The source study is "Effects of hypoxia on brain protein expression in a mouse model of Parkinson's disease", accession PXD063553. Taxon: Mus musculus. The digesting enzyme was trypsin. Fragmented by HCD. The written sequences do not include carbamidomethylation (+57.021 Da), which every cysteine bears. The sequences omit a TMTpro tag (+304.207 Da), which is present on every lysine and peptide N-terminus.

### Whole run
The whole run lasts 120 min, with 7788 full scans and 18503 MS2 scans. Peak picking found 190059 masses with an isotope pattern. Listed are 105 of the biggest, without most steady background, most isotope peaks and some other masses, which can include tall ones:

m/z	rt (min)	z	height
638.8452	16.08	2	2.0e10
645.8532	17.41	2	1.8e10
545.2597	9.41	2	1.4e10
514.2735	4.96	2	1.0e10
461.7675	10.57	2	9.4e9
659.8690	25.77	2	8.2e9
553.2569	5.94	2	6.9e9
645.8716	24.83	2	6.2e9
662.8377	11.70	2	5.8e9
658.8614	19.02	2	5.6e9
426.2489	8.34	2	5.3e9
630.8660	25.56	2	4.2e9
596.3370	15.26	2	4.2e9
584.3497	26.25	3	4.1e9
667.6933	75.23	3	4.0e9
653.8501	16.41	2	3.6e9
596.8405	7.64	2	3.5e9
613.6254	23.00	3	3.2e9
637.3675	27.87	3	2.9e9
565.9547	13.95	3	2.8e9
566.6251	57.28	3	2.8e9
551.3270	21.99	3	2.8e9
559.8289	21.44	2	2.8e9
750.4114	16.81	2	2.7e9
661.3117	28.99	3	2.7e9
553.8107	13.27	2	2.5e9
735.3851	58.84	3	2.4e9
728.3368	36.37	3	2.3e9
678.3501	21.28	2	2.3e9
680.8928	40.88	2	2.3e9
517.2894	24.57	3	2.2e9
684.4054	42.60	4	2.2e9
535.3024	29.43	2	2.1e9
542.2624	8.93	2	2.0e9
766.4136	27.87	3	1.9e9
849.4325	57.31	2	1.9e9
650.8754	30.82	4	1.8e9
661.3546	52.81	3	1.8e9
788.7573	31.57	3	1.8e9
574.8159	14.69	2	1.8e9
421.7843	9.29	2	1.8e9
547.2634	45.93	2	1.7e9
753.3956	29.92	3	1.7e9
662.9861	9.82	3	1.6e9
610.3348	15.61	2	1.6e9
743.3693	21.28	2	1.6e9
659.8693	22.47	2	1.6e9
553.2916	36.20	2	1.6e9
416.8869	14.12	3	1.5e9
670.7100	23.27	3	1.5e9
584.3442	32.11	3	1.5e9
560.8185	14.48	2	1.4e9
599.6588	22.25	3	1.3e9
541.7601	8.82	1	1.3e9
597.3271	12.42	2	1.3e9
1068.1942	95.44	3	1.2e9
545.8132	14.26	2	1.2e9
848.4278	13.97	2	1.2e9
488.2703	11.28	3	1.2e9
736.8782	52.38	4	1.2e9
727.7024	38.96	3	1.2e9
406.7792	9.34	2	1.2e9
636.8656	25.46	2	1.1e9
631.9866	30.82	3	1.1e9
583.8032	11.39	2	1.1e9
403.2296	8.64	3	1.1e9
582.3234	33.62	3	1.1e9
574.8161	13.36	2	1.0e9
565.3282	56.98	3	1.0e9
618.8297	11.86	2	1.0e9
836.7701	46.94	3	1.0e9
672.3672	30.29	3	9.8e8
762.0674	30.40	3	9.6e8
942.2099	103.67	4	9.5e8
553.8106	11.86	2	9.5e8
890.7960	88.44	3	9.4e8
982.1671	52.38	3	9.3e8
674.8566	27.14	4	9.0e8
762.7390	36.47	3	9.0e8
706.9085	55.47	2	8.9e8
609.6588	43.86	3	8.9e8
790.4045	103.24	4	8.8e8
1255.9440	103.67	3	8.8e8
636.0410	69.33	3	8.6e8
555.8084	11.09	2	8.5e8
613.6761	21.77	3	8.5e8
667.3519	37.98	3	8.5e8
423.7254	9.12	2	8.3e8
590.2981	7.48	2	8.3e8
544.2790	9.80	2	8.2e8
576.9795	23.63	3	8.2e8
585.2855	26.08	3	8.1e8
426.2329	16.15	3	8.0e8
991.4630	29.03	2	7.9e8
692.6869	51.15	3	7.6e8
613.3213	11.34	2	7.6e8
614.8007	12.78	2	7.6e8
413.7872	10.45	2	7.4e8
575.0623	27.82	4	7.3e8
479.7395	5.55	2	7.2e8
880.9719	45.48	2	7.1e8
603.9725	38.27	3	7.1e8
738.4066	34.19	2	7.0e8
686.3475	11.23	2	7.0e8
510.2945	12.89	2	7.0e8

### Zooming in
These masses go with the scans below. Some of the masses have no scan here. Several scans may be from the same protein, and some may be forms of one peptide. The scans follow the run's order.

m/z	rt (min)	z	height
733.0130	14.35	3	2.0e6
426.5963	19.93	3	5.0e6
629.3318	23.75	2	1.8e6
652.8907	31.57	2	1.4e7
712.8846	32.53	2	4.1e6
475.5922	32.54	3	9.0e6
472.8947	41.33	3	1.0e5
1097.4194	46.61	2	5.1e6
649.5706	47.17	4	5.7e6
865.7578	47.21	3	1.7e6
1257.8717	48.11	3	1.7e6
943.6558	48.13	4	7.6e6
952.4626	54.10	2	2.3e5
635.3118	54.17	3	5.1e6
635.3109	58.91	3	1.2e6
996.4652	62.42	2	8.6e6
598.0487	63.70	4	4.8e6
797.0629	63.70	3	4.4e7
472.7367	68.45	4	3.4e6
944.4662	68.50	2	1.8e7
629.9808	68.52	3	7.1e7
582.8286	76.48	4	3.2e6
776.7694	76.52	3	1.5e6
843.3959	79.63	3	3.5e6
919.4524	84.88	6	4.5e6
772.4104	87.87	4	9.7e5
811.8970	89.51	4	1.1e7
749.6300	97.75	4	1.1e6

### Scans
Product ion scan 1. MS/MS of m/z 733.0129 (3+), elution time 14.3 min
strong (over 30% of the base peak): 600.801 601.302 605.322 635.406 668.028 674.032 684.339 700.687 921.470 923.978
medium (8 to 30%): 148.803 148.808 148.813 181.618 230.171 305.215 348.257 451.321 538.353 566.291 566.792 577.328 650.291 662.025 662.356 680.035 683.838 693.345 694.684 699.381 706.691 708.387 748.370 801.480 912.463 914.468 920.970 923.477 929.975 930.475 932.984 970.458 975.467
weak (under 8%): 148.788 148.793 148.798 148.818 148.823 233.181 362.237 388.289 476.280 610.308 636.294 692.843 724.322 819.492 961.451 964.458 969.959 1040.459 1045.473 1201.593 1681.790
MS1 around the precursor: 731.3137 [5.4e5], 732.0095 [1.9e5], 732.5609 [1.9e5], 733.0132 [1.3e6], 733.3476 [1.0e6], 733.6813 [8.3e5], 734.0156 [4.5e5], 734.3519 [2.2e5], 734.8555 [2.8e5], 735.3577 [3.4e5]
Leading candidate: GNEPGSERS(+79.97)PS(+79.97)PSK
Estimated probability: 98%
Protein: Regulation of nuclear pre-mRNA domain-containing protein 2 (Rprd2, Q6NXI6)
Annotation:
305.215: intact tag
362.237: b1
451.321: y1
476.280: b2
538.353: y2
566.291: b8²⁺
566.792: b8²⁺ 13C
577.328: a3
600.801: b9-H3PO4²⁺
605.322: b3
635.406: y3
801.480: y5-H3PO4
975.467: b7

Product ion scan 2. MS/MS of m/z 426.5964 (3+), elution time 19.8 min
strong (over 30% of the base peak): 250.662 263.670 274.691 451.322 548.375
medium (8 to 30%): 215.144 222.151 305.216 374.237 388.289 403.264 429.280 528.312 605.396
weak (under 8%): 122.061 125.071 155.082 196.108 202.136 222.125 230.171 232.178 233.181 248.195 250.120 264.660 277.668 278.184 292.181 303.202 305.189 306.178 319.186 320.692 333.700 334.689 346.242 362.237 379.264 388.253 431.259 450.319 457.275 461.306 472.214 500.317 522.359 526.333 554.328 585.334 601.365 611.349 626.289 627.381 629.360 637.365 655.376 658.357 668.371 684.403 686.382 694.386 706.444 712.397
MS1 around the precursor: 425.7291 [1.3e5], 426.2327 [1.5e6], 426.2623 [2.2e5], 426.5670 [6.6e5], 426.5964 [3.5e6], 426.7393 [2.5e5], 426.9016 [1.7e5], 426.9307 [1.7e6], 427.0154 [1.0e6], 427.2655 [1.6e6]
Leading candidate: GAPPAEK
Estimated probability: 85%
Protein: Guanine nucleotide-exchange factor SEC12 (Preb, Q9WUQ2)
Annotation:
305.216: intact tag
362.237: b1
451.322: y1
627.381: b4

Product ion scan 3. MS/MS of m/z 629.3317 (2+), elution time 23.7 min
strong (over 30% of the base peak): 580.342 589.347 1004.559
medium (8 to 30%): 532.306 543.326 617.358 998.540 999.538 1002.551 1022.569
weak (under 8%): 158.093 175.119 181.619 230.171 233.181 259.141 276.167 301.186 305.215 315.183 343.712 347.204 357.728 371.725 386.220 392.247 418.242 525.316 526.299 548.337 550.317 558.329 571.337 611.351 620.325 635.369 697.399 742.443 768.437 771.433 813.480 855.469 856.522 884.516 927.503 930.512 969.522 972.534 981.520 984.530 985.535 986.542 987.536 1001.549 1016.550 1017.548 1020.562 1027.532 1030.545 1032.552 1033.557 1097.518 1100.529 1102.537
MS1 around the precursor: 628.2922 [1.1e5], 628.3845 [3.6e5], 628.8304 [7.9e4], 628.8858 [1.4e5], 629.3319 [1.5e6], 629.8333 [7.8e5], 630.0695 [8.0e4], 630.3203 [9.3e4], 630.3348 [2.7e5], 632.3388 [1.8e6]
Leading candidate: SAS(+79.97)PLAATR
Estimated probability: 99%
Protein: Serine/arginine repetitive matrix protein 4 (Srrm4, Q8BKA3)
Annotation:
158.093: y1-NH3
175.119: y1
259.141: y2-NH3
276.167: y2
305.215: intact tag
347.204: y3
392.247: b1
418.242: y4
532.306: b3-H3PO4
580.342: prec-H3PO4²⁺
611.351: y6-NH3
620.325: prec-H2O²⁺
697.399: y7-H3PO4
742.443: b5-H3PO4
768.437: y8-H3PO4
813.480: b6-H3PO4
884.516: b7-H3PO4

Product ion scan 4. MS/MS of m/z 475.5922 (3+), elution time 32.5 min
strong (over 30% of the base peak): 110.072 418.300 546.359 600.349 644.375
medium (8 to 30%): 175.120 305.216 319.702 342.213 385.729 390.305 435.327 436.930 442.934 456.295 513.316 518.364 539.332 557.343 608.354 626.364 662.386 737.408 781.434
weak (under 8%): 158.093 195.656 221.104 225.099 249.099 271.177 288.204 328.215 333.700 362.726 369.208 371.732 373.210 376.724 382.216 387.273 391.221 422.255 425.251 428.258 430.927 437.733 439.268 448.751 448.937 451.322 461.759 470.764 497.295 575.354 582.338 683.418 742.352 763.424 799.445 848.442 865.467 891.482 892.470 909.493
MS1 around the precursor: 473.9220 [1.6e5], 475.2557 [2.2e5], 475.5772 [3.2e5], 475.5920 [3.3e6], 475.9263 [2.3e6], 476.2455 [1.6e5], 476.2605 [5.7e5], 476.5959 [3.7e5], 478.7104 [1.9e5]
Leading candidate: LQHSTS(+79.97)VLR
Estimated probability: 90%
Competing matches: LQHS(+79.97)TSVLR - 5%
Too few site-determining ions to place the modification firmly.
Protein: IQ motif and SEC7 domain-containing protein 1 (Iqsec1, Q8R0S2)
Annotation (top candidate):
110.072: immonium H
158.093: y1-NH3
175.120: y1
225.099: internal HS
271.177: y2-NH3
288.204: y2
305.216: intact tag
333.700: b3-NH3²⁺
342.213: b3²⁺
376.724: b4-H2O²⁺
385.729: b4²⁺
387.273: y3
390.305: a1
391.221: y7-H3PO4²⁺
418.300: b1
442.934: prec-H3PO4³⁺
456.295: y4-H3PO4
470.764: b6-H3PO4²⁺
518.364: a2
546.359: b2
557.343: y5-H3PO4
644.375: y6-H3PO4
683.418: b3
742.352: y6
781.434: y7-H3PO4
909.493: y8-H3PO4

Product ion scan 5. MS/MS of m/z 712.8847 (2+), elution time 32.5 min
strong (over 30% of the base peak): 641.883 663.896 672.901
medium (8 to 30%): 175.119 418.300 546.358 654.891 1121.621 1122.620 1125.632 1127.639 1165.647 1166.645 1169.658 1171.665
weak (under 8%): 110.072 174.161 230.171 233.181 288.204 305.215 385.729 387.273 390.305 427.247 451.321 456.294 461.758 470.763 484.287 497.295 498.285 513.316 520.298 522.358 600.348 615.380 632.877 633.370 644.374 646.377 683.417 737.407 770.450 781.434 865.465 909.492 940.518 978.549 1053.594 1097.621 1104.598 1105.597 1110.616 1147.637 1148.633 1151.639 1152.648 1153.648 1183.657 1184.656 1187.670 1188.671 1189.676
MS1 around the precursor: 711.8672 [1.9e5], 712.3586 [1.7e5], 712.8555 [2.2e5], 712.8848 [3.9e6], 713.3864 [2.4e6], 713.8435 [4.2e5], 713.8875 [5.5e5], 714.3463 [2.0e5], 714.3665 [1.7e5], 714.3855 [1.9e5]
Same neutral mass as scan 4, in a different charge state and at about the same time. Recurring here: scan 4's b1, b2, b3, b4²⁺, y1, y2 and y3.
Leading candidate: LQHSTS(+79.97)VLR
Estimated probability: 80%
Competing matches: LQHST(+79.97)SVLR - 15%
Too few site-determining ions to place the modification firmly.
Protein: IQ motif and SEC7 domain-containing protein 1 (Iqsec1, Q8R0S2)
Annotation (top candidate):
110.072: immonium H
175.119: y1
288.204: y2
305.215: intact tag
385.729: b4²⁺
387.273: y3
390.305: a1
418.300: b1
427.247: b5-H2O²⁺
456.294: y4-H3PO4
470.763: b6-H3PO4²⁺
520.298: b7-H3PO4²⁺
546.358: b2
644.374: y6-H3PO4
663.896: prec-H3PO4²⁺
683.417: b3
770.450: b4
781.434: y7-H3PO4
909.492: y8-H3PO4
940.518: b6-H3PO4

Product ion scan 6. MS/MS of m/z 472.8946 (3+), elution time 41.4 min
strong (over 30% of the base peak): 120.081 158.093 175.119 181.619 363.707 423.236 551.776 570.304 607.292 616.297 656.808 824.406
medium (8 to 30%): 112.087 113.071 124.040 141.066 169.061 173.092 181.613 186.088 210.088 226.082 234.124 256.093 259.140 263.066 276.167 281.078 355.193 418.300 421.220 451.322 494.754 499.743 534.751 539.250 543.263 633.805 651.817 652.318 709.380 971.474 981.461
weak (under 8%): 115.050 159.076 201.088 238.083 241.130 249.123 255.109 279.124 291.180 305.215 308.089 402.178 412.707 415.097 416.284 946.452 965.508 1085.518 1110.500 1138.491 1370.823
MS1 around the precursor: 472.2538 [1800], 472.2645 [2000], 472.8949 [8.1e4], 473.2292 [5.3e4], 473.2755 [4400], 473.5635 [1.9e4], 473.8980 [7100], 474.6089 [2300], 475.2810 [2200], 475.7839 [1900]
Leading candidate: no confident match

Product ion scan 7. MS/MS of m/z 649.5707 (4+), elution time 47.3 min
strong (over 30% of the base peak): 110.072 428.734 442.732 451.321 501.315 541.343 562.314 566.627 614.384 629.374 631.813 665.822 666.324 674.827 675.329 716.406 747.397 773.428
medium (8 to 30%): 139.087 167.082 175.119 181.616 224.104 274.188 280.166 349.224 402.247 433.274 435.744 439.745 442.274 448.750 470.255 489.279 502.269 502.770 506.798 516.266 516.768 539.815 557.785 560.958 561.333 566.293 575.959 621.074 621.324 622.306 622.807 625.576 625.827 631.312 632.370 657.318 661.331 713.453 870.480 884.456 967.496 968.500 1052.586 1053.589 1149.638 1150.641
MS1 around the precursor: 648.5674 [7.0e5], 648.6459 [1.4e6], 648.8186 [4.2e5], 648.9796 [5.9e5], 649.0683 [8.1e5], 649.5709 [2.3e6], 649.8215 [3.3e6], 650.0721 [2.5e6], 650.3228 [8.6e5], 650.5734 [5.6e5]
Leading candidate: GAQADHFTESPLS(+79.97)PGSQVQVR
Estimated probability: 98%
Protein: Alanyl-tRNA editing protein Aarsd1 (Aarsd1, Q3THG9)
Annotation:
110.072: immonium H
175.119: y1
274.188: y2
402.247: y3
433.274: b2
435.744: y8²⁺
442.732: b6²⁺
470.255: y9-H3PO4²⁺
501.315: y4
516.266: b7²⁺
516.768: b7²⁺ 13C
557.785: b8-H2O²⁺
561.333: b3
622.306: b9-H2O²⁺
629.374: y5
631.312: b9²⁺
631.813: b9²⁺ 13C
632.370: b4
665.822: b10-H2O²⁺
674.827: b10²⁺
675.329: b10²⁺ 13C
716.406: y6
747.397: b5
773.428: y7
870.480: y8
884.456: b6
1052.586: y10-H3PO4
1053.589: y10-H3PO4 13C
1149.638: y11-H3PO4
1150.641: y11-H3PO4 13C

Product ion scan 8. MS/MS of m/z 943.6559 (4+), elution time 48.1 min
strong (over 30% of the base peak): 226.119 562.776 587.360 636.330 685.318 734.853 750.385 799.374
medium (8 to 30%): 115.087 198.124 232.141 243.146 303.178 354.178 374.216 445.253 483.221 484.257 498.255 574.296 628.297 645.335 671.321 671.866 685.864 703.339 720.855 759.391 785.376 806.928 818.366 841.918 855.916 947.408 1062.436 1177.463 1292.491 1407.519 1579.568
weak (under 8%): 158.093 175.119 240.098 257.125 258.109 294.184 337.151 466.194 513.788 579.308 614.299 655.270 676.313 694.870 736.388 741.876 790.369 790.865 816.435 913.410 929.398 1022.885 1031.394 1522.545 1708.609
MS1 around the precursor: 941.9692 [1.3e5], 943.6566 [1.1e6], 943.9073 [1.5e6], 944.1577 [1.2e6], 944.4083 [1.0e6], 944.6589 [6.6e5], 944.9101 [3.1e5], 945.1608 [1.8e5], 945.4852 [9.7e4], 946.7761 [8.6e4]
Leading candidate: RGS(+79.97)PGGVEMNVELPQQEGDDDDDEDEEAAAGR
Estimated probability: 99%
Protein: BLOC-1-related complex subunit 6 (Borcs6, Q9D6W8)
Annotation:
158.093: y1-NH3
175.119: y1
198.124: internal PQ-CO
226.119: internal PQ
232.141: y2
240.098: internal QE-H2O
257.125: internal QQ
258.109: internal QE
294.184: b3-H3PO4²⁺
303.178: y3
354.178: internal PQQ
374.216: y4
445.253: y5
483.221: internal PQQE
498.255: b7²⁺
513.788: b8-H3PO4²⁺
562.776: b8²⁺
574.296: y6
579.308: b9-H3PO4²⁺
587.360: b3-H3PO4
628.297: b9²⁺
636.330: b10-H3PO4²⁺
655.270: internal PQQEGD
676.313: b10-H2O²⁺
685.318: b10²⁺
685.864: b11-H3PO4²⁺
703.339: y7
734.853: b11²⁺
750.385: b12-H3PO4²⁺
790.369: b12-H2O²⁺
790.865: b12-NH3²⁺
799.374: b12²⁺
806.928: b13-H3PO4²⁺
818.366: y8
855.916: b13²⁺
929.398: y9-H2O
947.408: y9
1022.885: y19-NH3²⁺
1031.394: y19²⁺
1062.436: y10
1177.463: y11
1292.491: y12
1407.519: y13
1522.545: y14
1579.568: y15
1708.609: y16

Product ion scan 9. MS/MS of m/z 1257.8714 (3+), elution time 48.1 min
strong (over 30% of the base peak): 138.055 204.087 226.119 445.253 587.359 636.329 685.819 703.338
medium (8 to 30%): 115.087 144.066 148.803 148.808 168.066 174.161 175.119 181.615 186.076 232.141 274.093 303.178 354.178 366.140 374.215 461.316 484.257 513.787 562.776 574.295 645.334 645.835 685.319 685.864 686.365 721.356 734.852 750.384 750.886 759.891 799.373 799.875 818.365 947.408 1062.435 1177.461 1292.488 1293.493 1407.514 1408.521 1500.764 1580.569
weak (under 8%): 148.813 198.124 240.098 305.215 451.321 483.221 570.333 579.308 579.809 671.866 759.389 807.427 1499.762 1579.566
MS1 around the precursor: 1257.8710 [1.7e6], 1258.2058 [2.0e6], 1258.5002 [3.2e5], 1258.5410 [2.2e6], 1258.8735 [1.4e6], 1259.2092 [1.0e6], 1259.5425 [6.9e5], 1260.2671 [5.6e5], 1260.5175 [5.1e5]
Same neutral mass as scan 8, at another charge and at about the same time. Recurring here: that scan's y7, y8, y9, y10, y11, y12, y13 and y15.
Leading candidate: RGS(+79.97)PGGVEMNVELPQQEGDDDDDEDEEAAAGR
Estimated probability: 99%
Protein: BLOC-1-related complex subunit 6 (Borcs6, Q9D6W8)
Annotation:
175.119: y1
198.124: internal PQ-CO
226.119: internal PQ
232.141: y2
303.178: y3
305.215: intact tag
354.178: internal PQQ
374.215: y4
445.253: y5
461.316: b1
483.221: internal PQQE
513.787: b8-H3PO4²⁺
562.776: b8²⁺
574.295: y6
579.308: b9-H3PO4²⁺
579.809: b9-H3PO4²⁺ 13C
587.359: b3-H3PO4
636.329: b10-H3PO4²⁺
685.319: b10²⁺
685.819: b10²⁺ 13C
685.864: b11-H3PO4²⁺
686.365: b11-H3PO4²⁺ 13C
703.338: y7
734.852: b11²⁺
750.384: b12-H3PO4²⁺
750.886: b12-H3PO4²⁺ 13C
799.373: b12²⁺
799.875: b12²⁺ 13C
818.365: y8
947.408: y9
1062.435: y10
1177.461: y11
1292.488: y12
1293.493: y12 13C
1407.514: y13
1408.521: y13 13C
1499.762: b12-H3PO4
1500.764: b12-H3PO4 13C
1579.566: y15
1580.569: y15 13C

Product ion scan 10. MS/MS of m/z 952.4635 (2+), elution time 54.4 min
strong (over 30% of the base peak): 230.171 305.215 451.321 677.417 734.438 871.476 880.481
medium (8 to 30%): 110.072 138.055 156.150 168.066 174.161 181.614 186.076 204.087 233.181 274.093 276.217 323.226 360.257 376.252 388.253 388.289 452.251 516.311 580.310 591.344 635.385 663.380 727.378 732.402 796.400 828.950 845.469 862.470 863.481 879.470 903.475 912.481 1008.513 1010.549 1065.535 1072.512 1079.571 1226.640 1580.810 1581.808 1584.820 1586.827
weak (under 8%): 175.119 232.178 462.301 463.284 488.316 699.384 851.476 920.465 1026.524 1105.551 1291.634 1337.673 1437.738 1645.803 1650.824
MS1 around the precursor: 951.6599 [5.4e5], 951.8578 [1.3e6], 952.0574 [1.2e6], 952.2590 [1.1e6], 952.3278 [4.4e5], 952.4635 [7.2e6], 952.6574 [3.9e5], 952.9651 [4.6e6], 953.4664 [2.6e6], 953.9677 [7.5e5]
Leading candidate: M(+15.99)QFS(+79.97)FEGPEK
Estimated probability: 99%
Protein: IQ motif and SEC7 domain-containing protein 1 (Iqsec1, Q8R0S2)
Annotation:
305.215: intact tag
451.321: y1
452.251: b1
516.311: b2-CH4SO
580.310: b2
663.380: b3-CH4SO
677.417: y3
699.384: a3
727.378: b3
734.438: y4
796.400: b4-H3PO4
845.469: y5-H2O
863.481: y5
903.475: prec-H3PO4²⁺
920.465: prec-CH4SO²⁺
1010.549: y6
1072.512: b6-H3PO4
1079.571: y7-H3PO4
1226.640: y8-H3PO4

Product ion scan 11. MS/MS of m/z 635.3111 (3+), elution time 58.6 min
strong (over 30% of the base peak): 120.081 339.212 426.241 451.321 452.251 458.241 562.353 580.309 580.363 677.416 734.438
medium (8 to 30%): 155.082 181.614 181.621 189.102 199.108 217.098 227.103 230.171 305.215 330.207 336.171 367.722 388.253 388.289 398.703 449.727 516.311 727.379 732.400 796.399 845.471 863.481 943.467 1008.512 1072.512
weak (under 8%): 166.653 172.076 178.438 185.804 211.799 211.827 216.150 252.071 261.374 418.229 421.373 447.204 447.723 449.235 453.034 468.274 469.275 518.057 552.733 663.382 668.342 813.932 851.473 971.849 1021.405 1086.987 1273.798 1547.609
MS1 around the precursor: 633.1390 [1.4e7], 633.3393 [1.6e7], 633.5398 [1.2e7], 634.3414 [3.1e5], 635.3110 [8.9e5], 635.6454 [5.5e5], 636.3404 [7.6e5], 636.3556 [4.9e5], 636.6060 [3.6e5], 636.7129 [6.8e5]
The same neutral mass as scan 10, at another charge, but 4 min later. The peaks in common include that scan's b1, b2, b3, y1, y3, y4 and y5.
Leading candidate: M(+15.99)QFS(+79.97)FEGPEK
Estimated probability: 99%
Protein: IQ motif and SEC7 domain-containing protein 1 (Iqsec1, Q8R0S2)
Annotation:
120.081: immonium F
155.082: internal GP
199.108: internal PE-CO
227.103: internal PE
305.215: intact tag
330.207: y3-H2O²⁺
339.212: y3²⁺
367.722: y4²⁺
451.321: y1
452.251: b1
516.311: b2-CH4SO
562.353: y2-H2O
580.309: b2
580.363: y2
663.382: b3-CH4SO
677.416: y3
727.379: b3
734.438: y4
796.399: b4-H3PO4
845.471: y5-H2O
863.481: y5
943.467: b5-H3PO4
1072.512: b6-H3PO4

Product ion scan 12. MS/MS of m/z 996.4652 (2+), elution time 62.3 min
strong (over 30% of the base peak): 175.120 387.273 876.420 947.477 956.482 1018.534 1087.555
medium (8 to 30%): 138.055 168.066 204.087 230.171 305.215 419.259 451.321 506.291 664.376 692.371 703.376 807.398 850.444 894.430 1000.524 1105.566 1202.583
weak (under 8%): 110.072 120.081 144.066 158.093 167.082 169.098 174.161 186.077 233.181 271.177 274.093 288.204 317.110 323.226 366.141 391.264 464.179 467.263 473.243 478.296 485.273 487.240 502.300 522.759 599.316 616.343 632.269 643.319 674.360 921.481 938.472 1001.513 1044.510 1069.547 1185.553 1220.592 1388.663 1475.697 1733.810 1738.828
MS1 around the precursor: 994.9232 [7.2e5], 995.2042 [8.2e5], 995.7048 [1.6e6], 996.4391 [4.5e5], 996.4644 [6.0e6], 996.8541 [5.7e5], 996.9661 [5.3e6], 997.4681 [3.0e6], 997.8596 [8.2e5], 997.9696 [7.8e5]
Leading candidate: NSWDS(+79.97)PAFSNDVIR
Estimated probability: 99%
Protein: IQ motif and SEC7 domain-containing protein 1 (Iqsec1, Q8R0S2)
Annotation:
120.081: immonium F
158.093: y1-NH3
169.098: internal PA
175.120: y1
271.177: y2-NH3
288.204: y2
305.215: intact tag
317.110: internal SND
387.273: y3
391.264: a1
419.259: b1
464.179: internal FSND
478.296: a2
485.273: y4-NH3
502.300: y4
506.291: b2
599.316: y5-NH3
616.343: y5
632.269: internal PAFSND
664.376: a3
674.360: b3-H2O
692.371: b3
703.376: y6
807.398: b4
850.444: y7
876.420: b5-H3PO4
921.481: y8
947.477: prec-H3PO4²⁺
1000.524: y9-H2O
1001.513: y9-NH3
1018.534: y9
1044.510: b7-H3PO4
1087.555: y10-H3PO4
1202.583: y11-H3PO4
1388.663: y12-H3PO4
1475.697: y13-H3PO4

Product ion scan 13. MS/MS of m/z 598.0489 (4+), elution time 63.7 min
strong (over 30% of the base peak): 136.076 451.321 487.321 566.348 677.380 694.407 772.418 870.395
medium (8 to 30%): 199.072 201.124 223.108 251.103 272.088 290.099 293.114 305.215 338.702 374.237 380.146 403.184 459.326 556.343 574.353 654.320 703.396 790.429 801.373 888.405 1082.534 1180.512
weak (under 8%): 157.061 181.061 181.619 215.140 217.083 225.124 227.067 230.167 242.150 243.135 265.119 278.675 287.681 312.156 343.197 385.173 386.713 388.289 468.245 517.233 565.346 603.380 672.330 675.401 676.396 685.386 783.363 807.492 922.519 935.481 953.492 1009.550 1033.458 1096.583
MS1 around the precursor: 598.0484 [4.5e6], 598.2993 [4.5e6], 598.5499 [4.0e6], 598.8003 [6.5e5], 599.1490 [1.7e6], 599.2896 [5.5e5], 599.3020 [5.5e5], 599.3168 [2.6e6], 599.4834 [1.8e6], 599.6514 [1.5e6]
Leading candidate: S(+79.97)LSESYELSSDLQDK
Estimated probability: 99%
Protein: IQ motif and SEC7 domain-containing protein 1 (Iqsec1, Q8R0S2)
Annotation:
136.076: immonium Y
199.072: internal SE-H2O
201.124: internal LS
215.140: internal EL-CO
217.083: internal SE
223.108: internal SY-CO
225.124: internal EL-H2O
242.150: internal LQ
243.135: internal EL
251.103: internal SY
265.119: internal YE-CO
272.088: internal SSD-H2O
290.099: internal SSD
293.114: internal YE
305.215: intact tag
338.702: y3-H2O²⁺
380.146: internal ESY
403.184: internal LSSD
451.321: y1
487.321: b2-H3PO4
566.348: y2
574.353: b3-H3PO4
654.320: b3-H2O
672.330: b3
676.396: y3-H2O
677.380: y3-NH3
694.407: y3
703.396: b4-H3PO4
783.363: b4-H2O
790.429: b5-H3PO4
801.373: b4
807.492: y4
870.395: b5-H2O
888.405: b5
922.519: y5
953.492: b6-H3PO4
1009.550: y6
1033.458: b6-H2O
1082.534: b7-H3PO4
1096.583: y7
1180.512: b7

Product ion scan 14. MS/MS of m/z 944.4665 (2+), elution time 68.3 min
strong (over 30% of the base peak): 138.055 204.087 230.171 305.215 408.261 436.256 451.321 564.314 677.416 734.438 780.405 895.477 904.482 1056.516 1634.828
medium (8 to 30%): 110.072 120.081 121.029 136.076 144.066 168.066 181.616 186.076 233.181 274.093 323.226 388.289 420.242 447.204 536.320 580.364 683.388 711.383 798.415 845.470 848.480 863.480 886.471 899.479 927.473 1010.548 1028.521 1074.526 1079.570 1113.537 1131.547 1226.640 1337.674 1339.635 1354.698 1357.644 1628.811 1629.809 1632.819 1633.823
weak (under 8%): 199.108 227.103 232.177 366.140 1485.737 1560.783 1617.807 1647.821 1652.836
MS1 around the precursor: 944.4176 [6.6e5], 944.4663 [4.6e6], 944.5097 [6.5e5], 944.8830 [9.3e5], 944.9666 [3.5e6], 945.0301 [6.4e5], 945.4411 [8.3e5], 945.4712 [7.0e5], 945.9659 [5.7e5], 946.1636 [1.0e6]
Against scan 11, the neutral mass is about 15.99 Da lighter. Recurring here: that scan's y1, y2, y3, y4 and y5. Moved by the same mass: scan 11's b1 to 436.256, b2 to 564.314, b3 to 711.383.
Leading candidate: MQFS(+79.97)FEGPEK
Estimated probability: 99%
Protein: IQ motif and SEC7 domain-containing protein 1 (Iqsec1, Q8R0S2)
Annotation:
120.081: immonium F
199.108: internal PE-CO
227.103: internal PE
305.215: intact tag
408.261: a1
436.256: b1
451.321: y1
536.320: a2
564.314: b2
580.364: y2
677.416: y3
683.388: a3
711.383: b3
734.438: y4
780.405: b4-H3PO4
845.470: y5-H2O
863.480: y5
895.477: prec-H3PO4²⁺
927.473: b5-H3PO4
1010.548: y6
1056.516: b6-H3PO4
1079.570: y7-H3PO4
1113.537: b7-H3PO4
1226.640: y8-H3PO4
1339.635: b9-H3PO4
1354.698: y9-H3PO4

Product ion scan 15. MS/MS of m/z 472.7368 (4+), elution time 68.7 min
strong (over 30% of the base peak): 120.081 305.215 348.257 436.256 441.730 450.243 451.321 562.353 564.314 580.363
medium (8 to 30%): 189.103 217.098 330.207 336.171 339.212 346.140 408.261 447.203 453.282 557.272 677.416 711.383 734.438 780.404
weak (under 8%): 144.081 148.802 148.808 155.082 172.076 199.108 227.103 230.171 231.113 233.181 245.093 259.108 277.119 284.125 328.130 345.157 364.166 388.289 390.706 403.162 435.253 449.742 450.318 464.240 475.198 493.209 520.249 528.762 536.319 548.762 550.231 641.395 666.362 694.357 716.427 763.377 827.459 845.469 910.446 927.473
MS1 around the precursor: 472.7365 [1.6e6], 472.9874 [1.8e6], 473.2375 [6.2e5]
Same neutral mass as scan 14, in a different charge state and at about the same time. The peaks in common include scan 14's b1, b2, b3, y1, y2, y3 and y4.
Leading candidate: MQFS(+79.97)FEGPEK
Estimated probability: 99%
Protein: IQ motif and SEC7 domain-containing protein 1 (Iqsec1, Q8R0S2)
Annotation:
120.081: immonium F
155.082: internal GP
199.108: internal PE-CO
227.103: internal PE
259.108: internal FE-H2O
277.119: internal FE
284.125: internal EGP
305.215: intact tag
330.207: y3-H2O²⁺
339.212: y3²⁺
408.261: a1
436.256: b1
451.321: y1
536.319: a2
562.353: y2-H2O
564.314: b2
580.363: y2
677.416: y3
694.357: b3-NH3
711.383: b3
716.427: y4-H2O
734.438: y4
780.404: b4-H3PO4
845.469: y5-H2O
927.473: b5-H3PO4

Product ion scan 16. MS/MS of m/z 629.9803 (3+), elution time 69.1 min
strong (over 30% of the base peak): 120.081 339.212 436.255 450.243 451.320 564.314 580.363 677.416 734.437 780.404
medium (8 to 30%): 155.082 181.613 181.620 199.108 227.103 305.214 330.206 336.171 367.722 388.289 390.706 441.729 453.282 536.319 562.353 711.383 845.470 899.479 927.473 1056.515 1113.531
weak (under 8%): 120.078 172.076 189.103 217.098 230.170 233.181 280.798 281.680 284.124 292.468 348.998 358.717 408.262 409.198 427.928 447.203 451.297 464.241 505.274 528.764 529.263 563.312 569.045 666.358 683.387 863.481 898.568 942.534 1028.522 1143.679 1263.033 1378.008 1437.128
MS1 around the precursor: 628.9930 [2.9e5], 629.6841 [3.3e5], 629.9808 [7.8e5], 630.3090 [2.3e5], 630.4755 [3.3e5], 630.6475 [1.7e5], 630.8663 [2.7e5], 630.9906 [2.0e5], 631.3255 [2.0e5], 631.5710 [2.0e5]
Same neutral mass as scan 14, in a different charge state. Shared peaks include that scan's b1, b2, b3, y1, y2, y3, y4 and y5.
Leading candidate: MQFS(+79.97)FEGPEK
Estimated probability: 99%
Protein: IQ motif and SEC7 domain-containing protein 1 (Iqsec1, Q8R0S2)
Annotation:
120.081: immonium F
155.082: internal GP
199.108: internal PE-CO
227.103: internal PE
281.680: y2-H2O²⁺
284.124: internal EGP
305.214: intact tag
330.206: y3-H2O²⁺
339.212: y3²⁺
358.717: y4-H2O²⁺
367.722: y4²⁺
408.262: a1
436.255: b1
451.320: y1
536.319: a2
562.353: y2-H2O
564.314: b2
580.363: y2
677.416: y3
683.387: a3
711.383: b3
734.437: y4
780.404: b4-H3PO4
845.470: y5-H2O
863.481: y5
927.473: b5-H3PO4
1056.515: b6-H3PO4
1113.531: b7-H3PO4

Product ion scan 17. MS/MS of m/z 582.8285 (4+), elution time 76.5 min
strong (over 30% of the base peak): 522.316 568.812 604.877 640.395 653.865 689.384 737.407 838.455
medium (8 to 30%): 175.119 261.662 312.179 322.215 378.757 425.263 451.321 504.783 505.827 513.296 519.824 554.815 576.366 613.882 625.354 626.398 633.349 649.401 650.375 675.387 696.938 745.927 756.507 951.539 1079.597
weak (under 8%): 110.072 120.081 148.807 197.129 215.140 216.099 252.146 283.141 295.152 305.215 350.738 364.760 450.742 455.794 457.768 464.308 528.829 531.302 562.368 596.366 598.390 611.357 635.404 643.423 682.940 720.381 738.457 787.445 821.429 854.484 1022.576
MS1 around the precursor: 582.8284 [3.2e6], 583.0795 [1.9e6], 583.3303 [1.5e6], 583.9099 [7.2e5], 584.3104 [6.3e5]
Leading candidate: RLS(+79.97)LPGQLGALTSQPLHR
Estimated probability: 99%
Protein: Voltage-gated inwardly rectifying potassium channel KCNH2 (Kcnh2, O35219)
Annotation:
110.072: immonium H
175.119: y1
197.129: internal LT-H2O
215.140: internal LT
216.099: internal SQ
261.662: y4²⁺
283.141: internal PGQ
295.152: y2-NH3
305.215: intact tag
312.179: y2
322.215: b3-H3PO4²⁺
378.757: b4-H3PO4²⁺
425.263: y3
455.794: b6-H3PO4²⁺
504.783: b6²⁺
519.824: b7-H3PO4²⁺
522.316: y4
531.302: y10-H2O²⁺
568.812: b7²⁺
576.366: b8-H3PO4²⁺
604.877: b9-H3PO4²⁺
625.354: b8²⁺
633.349: y5-NH3
640.395: b10-H3PO4²⁺
643.423: b3-H3PO4
650.375: y5
653.865: b9²⁺
689.384: b10²⁺
696.938: b11-H3PO4²⁺
720.381: y6-NH3
737.407: y6
745.927: b11²⁺
756.507: b4-H3PO4
787.445: b12-H2O²⁺
821.429: y7-NH3
838.455: y7
854.484: b4
951.539: b5
1022.576: y9
1079.597: y10

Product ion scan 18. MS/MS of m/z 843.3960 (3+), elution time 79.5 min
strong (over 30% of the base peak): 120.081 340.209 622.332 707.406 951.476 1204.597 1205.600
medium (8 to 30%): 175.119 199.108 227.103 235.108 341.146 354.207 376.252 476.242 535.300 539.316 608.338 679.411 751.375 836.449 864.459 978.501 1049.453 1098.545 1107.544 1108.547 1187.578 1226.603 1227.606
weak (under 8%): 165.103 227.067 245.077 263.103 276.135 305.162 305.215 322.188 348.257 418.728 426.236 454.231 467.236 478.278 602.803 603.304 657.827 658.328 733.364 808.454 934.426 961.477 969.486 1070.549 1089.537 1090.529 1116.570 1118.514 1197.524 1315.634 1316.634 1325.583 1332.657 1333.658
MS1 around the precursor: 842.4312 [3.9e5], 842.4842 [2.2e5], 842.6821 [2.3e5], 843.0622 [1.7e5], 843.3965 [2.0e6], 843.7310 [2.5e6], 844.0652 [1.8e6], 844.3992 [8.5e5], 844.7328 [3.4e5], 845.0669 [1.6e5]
Leading candidate: AYS(+79.97)VEDFQPENLESGGVFR
Estimated probability: 99%
Protein: Somatostatin receptor type 1 (Sstr1, P30873)
Annotation:
120.081: immonium F
175.119: y1
199.108: internal PE-CO
227.067: internal ED-H2O
227.103: internal PE
235.108: internal DF-CO
245.077: internal ED
263.103: internal DF
276.135: internal FQ
305.162: y2-NH3
305.215: intact tag
322.188: y2
341.146: internal PEN
348.257: a1
376.252: b1
454.231: internal PENL
478.278: y4
535.300: y5
539.316: b2
602.803: y11²⁺
603.304: y11²⁺ 13C
608.338: b3-H3PO4
622.332: y6
657.827: y12-H2O²⁺
707.406: b4-H3PO4
733.364: y7-H2O
751.375: y7
836.449: b5-H3PO4
864.459: y8
934.426: b5
951.476: b6-H3PO4
961.477: y9-NH3
978.501: y9
1049.453: b6
1089.537: y10-H2O
1098.545: b7-H3PO4
1107.544: y10
1108.547: y10 13C
1187.578: y11-NH3
1204.597: y11
1205.600: y11 13C
1226.603: b8-H3PO4
1227.606: b8-H3PO4 13C
1315.634: y12-NH3
1316.634: y12-NH3 13C
1332.657: y12
1333.658: y12 13C

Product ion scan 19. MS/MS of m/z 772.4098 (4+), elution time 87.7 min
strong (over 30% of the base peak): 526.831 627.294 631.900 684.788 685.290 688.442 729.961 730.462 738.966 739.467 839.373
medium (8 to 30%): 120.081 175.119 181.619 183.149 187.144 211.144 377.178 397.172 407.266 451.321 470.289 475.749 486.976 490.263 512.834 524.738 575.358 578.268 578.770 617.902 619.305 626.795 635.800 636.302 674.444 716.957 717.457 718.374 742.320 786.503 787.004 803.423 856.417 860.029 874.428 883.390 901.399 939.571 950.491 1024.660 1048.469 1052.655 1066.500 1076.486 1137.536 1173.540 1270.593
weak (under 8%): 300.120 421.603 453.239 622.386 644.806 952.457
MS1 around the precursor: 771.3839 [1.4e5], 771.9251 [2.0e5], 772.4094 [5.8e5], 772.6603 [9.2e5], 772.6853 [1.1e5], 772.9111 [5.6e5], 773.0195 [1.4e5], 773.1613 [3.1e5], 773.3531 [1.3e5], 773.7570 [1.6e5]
Leading candidate: LRVEHLPLLTIEPPSDSS(+79.97)VELSDR
Estimated probability: 50%
Competing matches: LRVEHLPLLTIEPPSDS(+79.97)SVELSDR - 50%
Too few site-determining ions to place the modification firmly.
Protein: IQ motif and SEC7 domain-containing protein 1 (Iqsec1, Q8R0S2)
Annotation (top candidate):
175.119: y1
183.149: internal LP-CO
211.144: internal LP
300.120: internal PSD
377.178: y3
397.172: internal PPSD
421.603: b8³⁺
470.289: b5²⁺
490.263: y4
526.831: b6²⁺
575.358: b7²⁺
619.305: y5
631.900: b8²⁺
635.800: y12-H3PO4²⁺
636.302: y12-H3PO4²⁺ 13C
684.788: y12²⁺
685.290: y12²⁺ 13C
688.442: b9²⁺
718.374: y6
729.961: b10-H2O²⁺
730.462: b10-H2O²⁺ 13C
738.966: b10²⁺
739.467: b10²⁺ 13C
786.503: b11-H2O²⁺
787.004: b11-H2O²⁺ 13C
860.029: b12²⁺
874.428: y8-H3PO4
939.571: b5
1024.660: a6
1052.655: b6
1076.486: y10-H3PO4
1173.540: y11-H3PO4
1270.593: y12-H3PO4

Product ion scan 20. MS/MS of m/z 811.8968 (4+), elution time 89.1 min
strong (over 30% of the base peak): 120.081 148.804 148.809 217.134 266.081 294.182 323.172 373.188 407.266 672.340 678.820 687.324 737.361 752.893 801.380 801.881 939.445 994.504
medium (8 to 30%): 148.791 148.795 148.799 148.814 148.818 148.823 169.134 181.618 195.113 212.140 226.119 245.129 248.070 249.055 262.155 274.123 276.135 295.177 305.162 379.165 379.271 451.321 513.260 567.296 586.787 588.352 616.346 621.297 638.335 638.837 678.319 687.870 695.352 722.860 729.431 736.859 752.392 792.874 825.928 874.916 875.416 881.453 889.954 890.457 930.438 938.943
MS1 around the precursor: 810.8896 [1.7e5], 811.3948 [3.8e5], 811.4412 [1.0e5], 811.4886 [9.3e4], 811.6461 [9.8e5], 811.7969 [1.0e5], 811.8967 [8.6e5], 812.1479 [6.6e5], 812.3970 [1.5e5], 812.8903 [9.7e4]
Leading candidate: RSSAGS(+79.97)LESNVEFQPFQPPQPPVLCS with an M+2 precursor
Estimated probability: 45%
Competing matches: RSS(+79.97)AGSLESNVEFQPFQPPQPPVLCS with an M+2 precursor - 25%; RS(+79.97)SAGSLESNVEFQPFQPPQPPVLCS with an M+2 precursor - 15%
Too few site-determining ions to place the modification firmly.
Protein: IQ motif and SEC7 domain-containing protein 1 (Iqsec1, Q8R0S2)
Annotation (top candidate):
120.081: immonium F
195.113: internal PP
217.134: internal PF-CO
226.119: internal QP
245.129: internal PF
248.070: y2-H2O
266.081: y2
274.123: internal LC
276.135: internal FQ
294.182: internal PPV
323.172: internal QPP
373.188: internal FQP
379.165: y3
407.266: internal PPVL
513.260: b7-H2O²⁺
567.296: internal PFQPP
586.787: b8²⁺
616.346: internal PPQPPV
621.297: b9-H2O²⁺
638.335: b10-H3PO4²⁺
638.837: b10-H3PO4²⁺ 13C
672.340: y6
678.319: b10-H2O²⁺
678.820: b10-H2O²⁺ 13C
687.324: b10²⁺
687.870: b11-H3PO4²⁺
695.352: internal PFQPPQ
736.859: b11²⁺
737.361: b11²⁺ 13C
752.392: b12-H3PO4²⁺
752.893: b12-H3PO4²⁺ 13C
801.380: b12²⁺
801.881: b12²⁺ 13C
825.928: b13-H3PO4²⁺
874.916: b13²⁺
875.416: b13²⁺ 13C
889.954: b14-H3PO4²⁺
890.457: b14-H3PO4²⁺ 13C
930.438: b6
938.943: b14²⁺
939.445: b14²⁺ 13C
994.504: y9

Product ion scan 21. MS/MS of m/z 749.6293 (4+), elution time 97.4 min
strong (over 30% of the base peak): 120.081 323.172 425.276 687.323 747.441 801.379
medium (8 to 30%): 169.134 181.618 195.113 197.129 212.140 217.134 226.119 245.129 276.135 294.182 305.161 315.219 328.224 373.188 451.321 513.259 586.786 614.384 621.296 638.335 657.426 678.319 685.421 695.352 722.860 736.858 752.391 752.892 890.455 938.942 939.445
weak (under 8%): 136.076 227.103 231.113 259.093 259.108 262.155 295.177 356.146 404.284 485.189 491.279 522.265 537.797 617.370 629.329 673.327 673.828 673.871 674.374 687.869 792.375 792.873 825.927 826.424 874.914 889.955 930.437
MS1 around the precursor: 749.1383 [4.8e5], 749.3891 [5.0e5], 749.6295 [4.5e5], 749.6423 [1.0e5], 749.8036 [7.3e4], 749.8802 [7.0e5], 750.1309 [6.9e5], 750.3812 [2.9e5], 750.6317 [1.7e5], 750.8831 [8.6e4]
Leading candidate: RSSAGS(+79.97)LESNVEFQPFQPPQPPVL
Estimated probability: 40%
Competing matches: RSS(+79.97)AGSLESNVEFQPFQPPQPPVL - 25%; RS(+79.97)SAGSLESNVEFQPFQPPQPPVL - 25%
Too few site-determining ions to place the modification firmly.
Protein: IQ motif and SEC7 domain-containing protein 1 (Iqsec1, Q8R0S2)
Annotation (top candidate):
120.081: immonium F
169.134: internal PV-CO
195.113: internal PP
197.129: internal PV
217.134: internal PF-CO
226.119: internal QP
245.129: internal PF
276.135: internal FQ
294.182: internal PPV
323.172: internal QPP
328.224: y3
373.188: internal FQP
425.276: y4
513.259: b7-H2O²⁺
522.265: b7²⁺
537.797: b8-H3PO4²⁺
586.786: b8²⁺
617.370: b3-H2O
621.296: b9-H2O²⁺
638.335: b10-H3PO4²⁺
678.319: b10-H2O²⁺
687.323: b10²⁺
687.869: b11-H3PO4²⁺
695.352: internal PFQPPQ
736.858: b11²⁺
747.441: y7
752.391: b12-H3PO4²⁺
752.892: b12-H3PO4²⁺ 13C
792.375: b12-H2O²⁺
792.873: b12-NH3²⁺
801.379: b12²⁺
825.927: b13-H3PO4²⁺
826.424: b13-H3PO4²⁺ 13C
874.914: b13²⁺
889.955: b14-H3PO4²⁺
930.437: b6
938.942: b14²⁺
939.445: b14²⁺ 13C

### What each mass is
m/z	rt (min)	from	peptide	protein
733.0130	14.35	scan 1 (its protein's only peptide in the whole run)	GNEPGSERS(+79.97)PS(+79.97)PSK	Rprd2 (rests on one peptide)
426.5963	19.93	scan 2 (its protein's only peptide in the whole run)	GAPPAEK	Preb (rests on one peptide)
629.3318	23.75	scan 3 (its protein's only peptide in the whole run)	SAS(+79.97)PLAATR	Srrm4 (rests on one peptide)
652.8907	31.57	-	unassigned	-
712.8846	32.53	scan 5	LQHSTS(+79.97)VLR (site uncertain)	Iqsec1
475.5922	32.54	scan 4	LQHSTS(+79.97)VLR (site uncertain)	Iqsec1
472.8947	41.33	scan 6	unassigned	-
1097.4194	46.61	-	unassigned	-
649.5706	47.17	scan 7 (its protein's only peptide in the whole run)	GAQADHFTESPLS(+79.97)PGSQVQVR	Aarsd1 (rests on one peptide)
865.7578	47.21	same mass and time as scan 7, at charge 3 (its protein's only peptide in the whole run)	GAQADHFTESPLS(+79.97)PGSQVQVR	Aarsd1 (rests on one peptide)
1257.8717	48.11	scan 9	RGS(+79.97)PGGVEMNVELPQQEGDDDDDEDEEAAAGR	Borcs6
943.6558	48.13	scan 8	RGS(+79.97)PGGVEMNVELPQQEGDDDDDEDEEAAAGR	Borcs6
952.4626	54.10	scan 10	M(+15.99)QFS(+79.97)FEGPEK	Iqsec1
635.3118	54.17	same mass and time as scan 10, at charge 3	M(+15.99)QFS(+79.97)FEGPEK	Iqsec1
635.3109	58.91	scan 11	M(+15.99)QFS(+79.97)FEGPEK	Iqsec1
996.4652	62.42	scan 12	NSWDS(+79.97)PAFSNDVIR	Iqsec1
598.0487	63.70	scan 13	S(+79.97)LSESYELSSDLQDK	Iqsec1
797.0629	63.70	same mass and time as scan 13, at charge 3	S(+79.97)LSESYELSSDLQDK	Iqsec1
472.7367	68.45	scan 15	MQFS(+79.97)FEGPEK	Iqsec1
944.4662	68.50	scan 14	MQFS(+79.97)FEGPEK	Iqsec1
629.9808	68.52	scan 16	MQFS(+79.97)FEGPEK	Iqsec1
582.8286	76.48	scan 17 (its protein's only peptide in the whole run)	RLS(+79.97)LPGQLGALTSQPLHR	Kcnh2 (rests on one peptide)
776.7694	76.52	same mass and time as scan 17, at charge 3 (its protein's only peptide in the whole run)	RLS(+79.97)LPGQLGALTSQPLHR	Kcnh2 (rests on one peptide)
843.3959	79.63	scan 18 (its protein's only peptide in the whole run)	AYS(+79.97)VEDFQPENLESGGVFR	Sstr1 (rests on one peptide)
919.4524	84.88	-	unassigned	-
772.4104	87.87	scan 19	LRVEHLPLLTIEPPSDSS(+79.97)VELSDR (site uncertain)	Iqsec1
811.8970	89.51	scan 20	RSSAGS(+79.97)LESNVEFQPFQPPQPPVLCS with an M+2 precursor (site uncertain)	Iqsec1
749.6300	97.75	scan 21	RSSAGS(+79.97)LESNVEFQPFQPPQPPVL (site uncertain)	Iqsec1

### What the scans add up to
- Scans 4, 5, 10, 11, 12, 13, 14, 15, 16, 19, 20 and 21: 7 peptides of IQ motif and SEC7 domain-containing protein 1 (Iqsec1, Q8R0S2). These scans cover residues 83-91, 104-118, 176-185, 370-393, 509-522 and 936-961 of its 961 residues.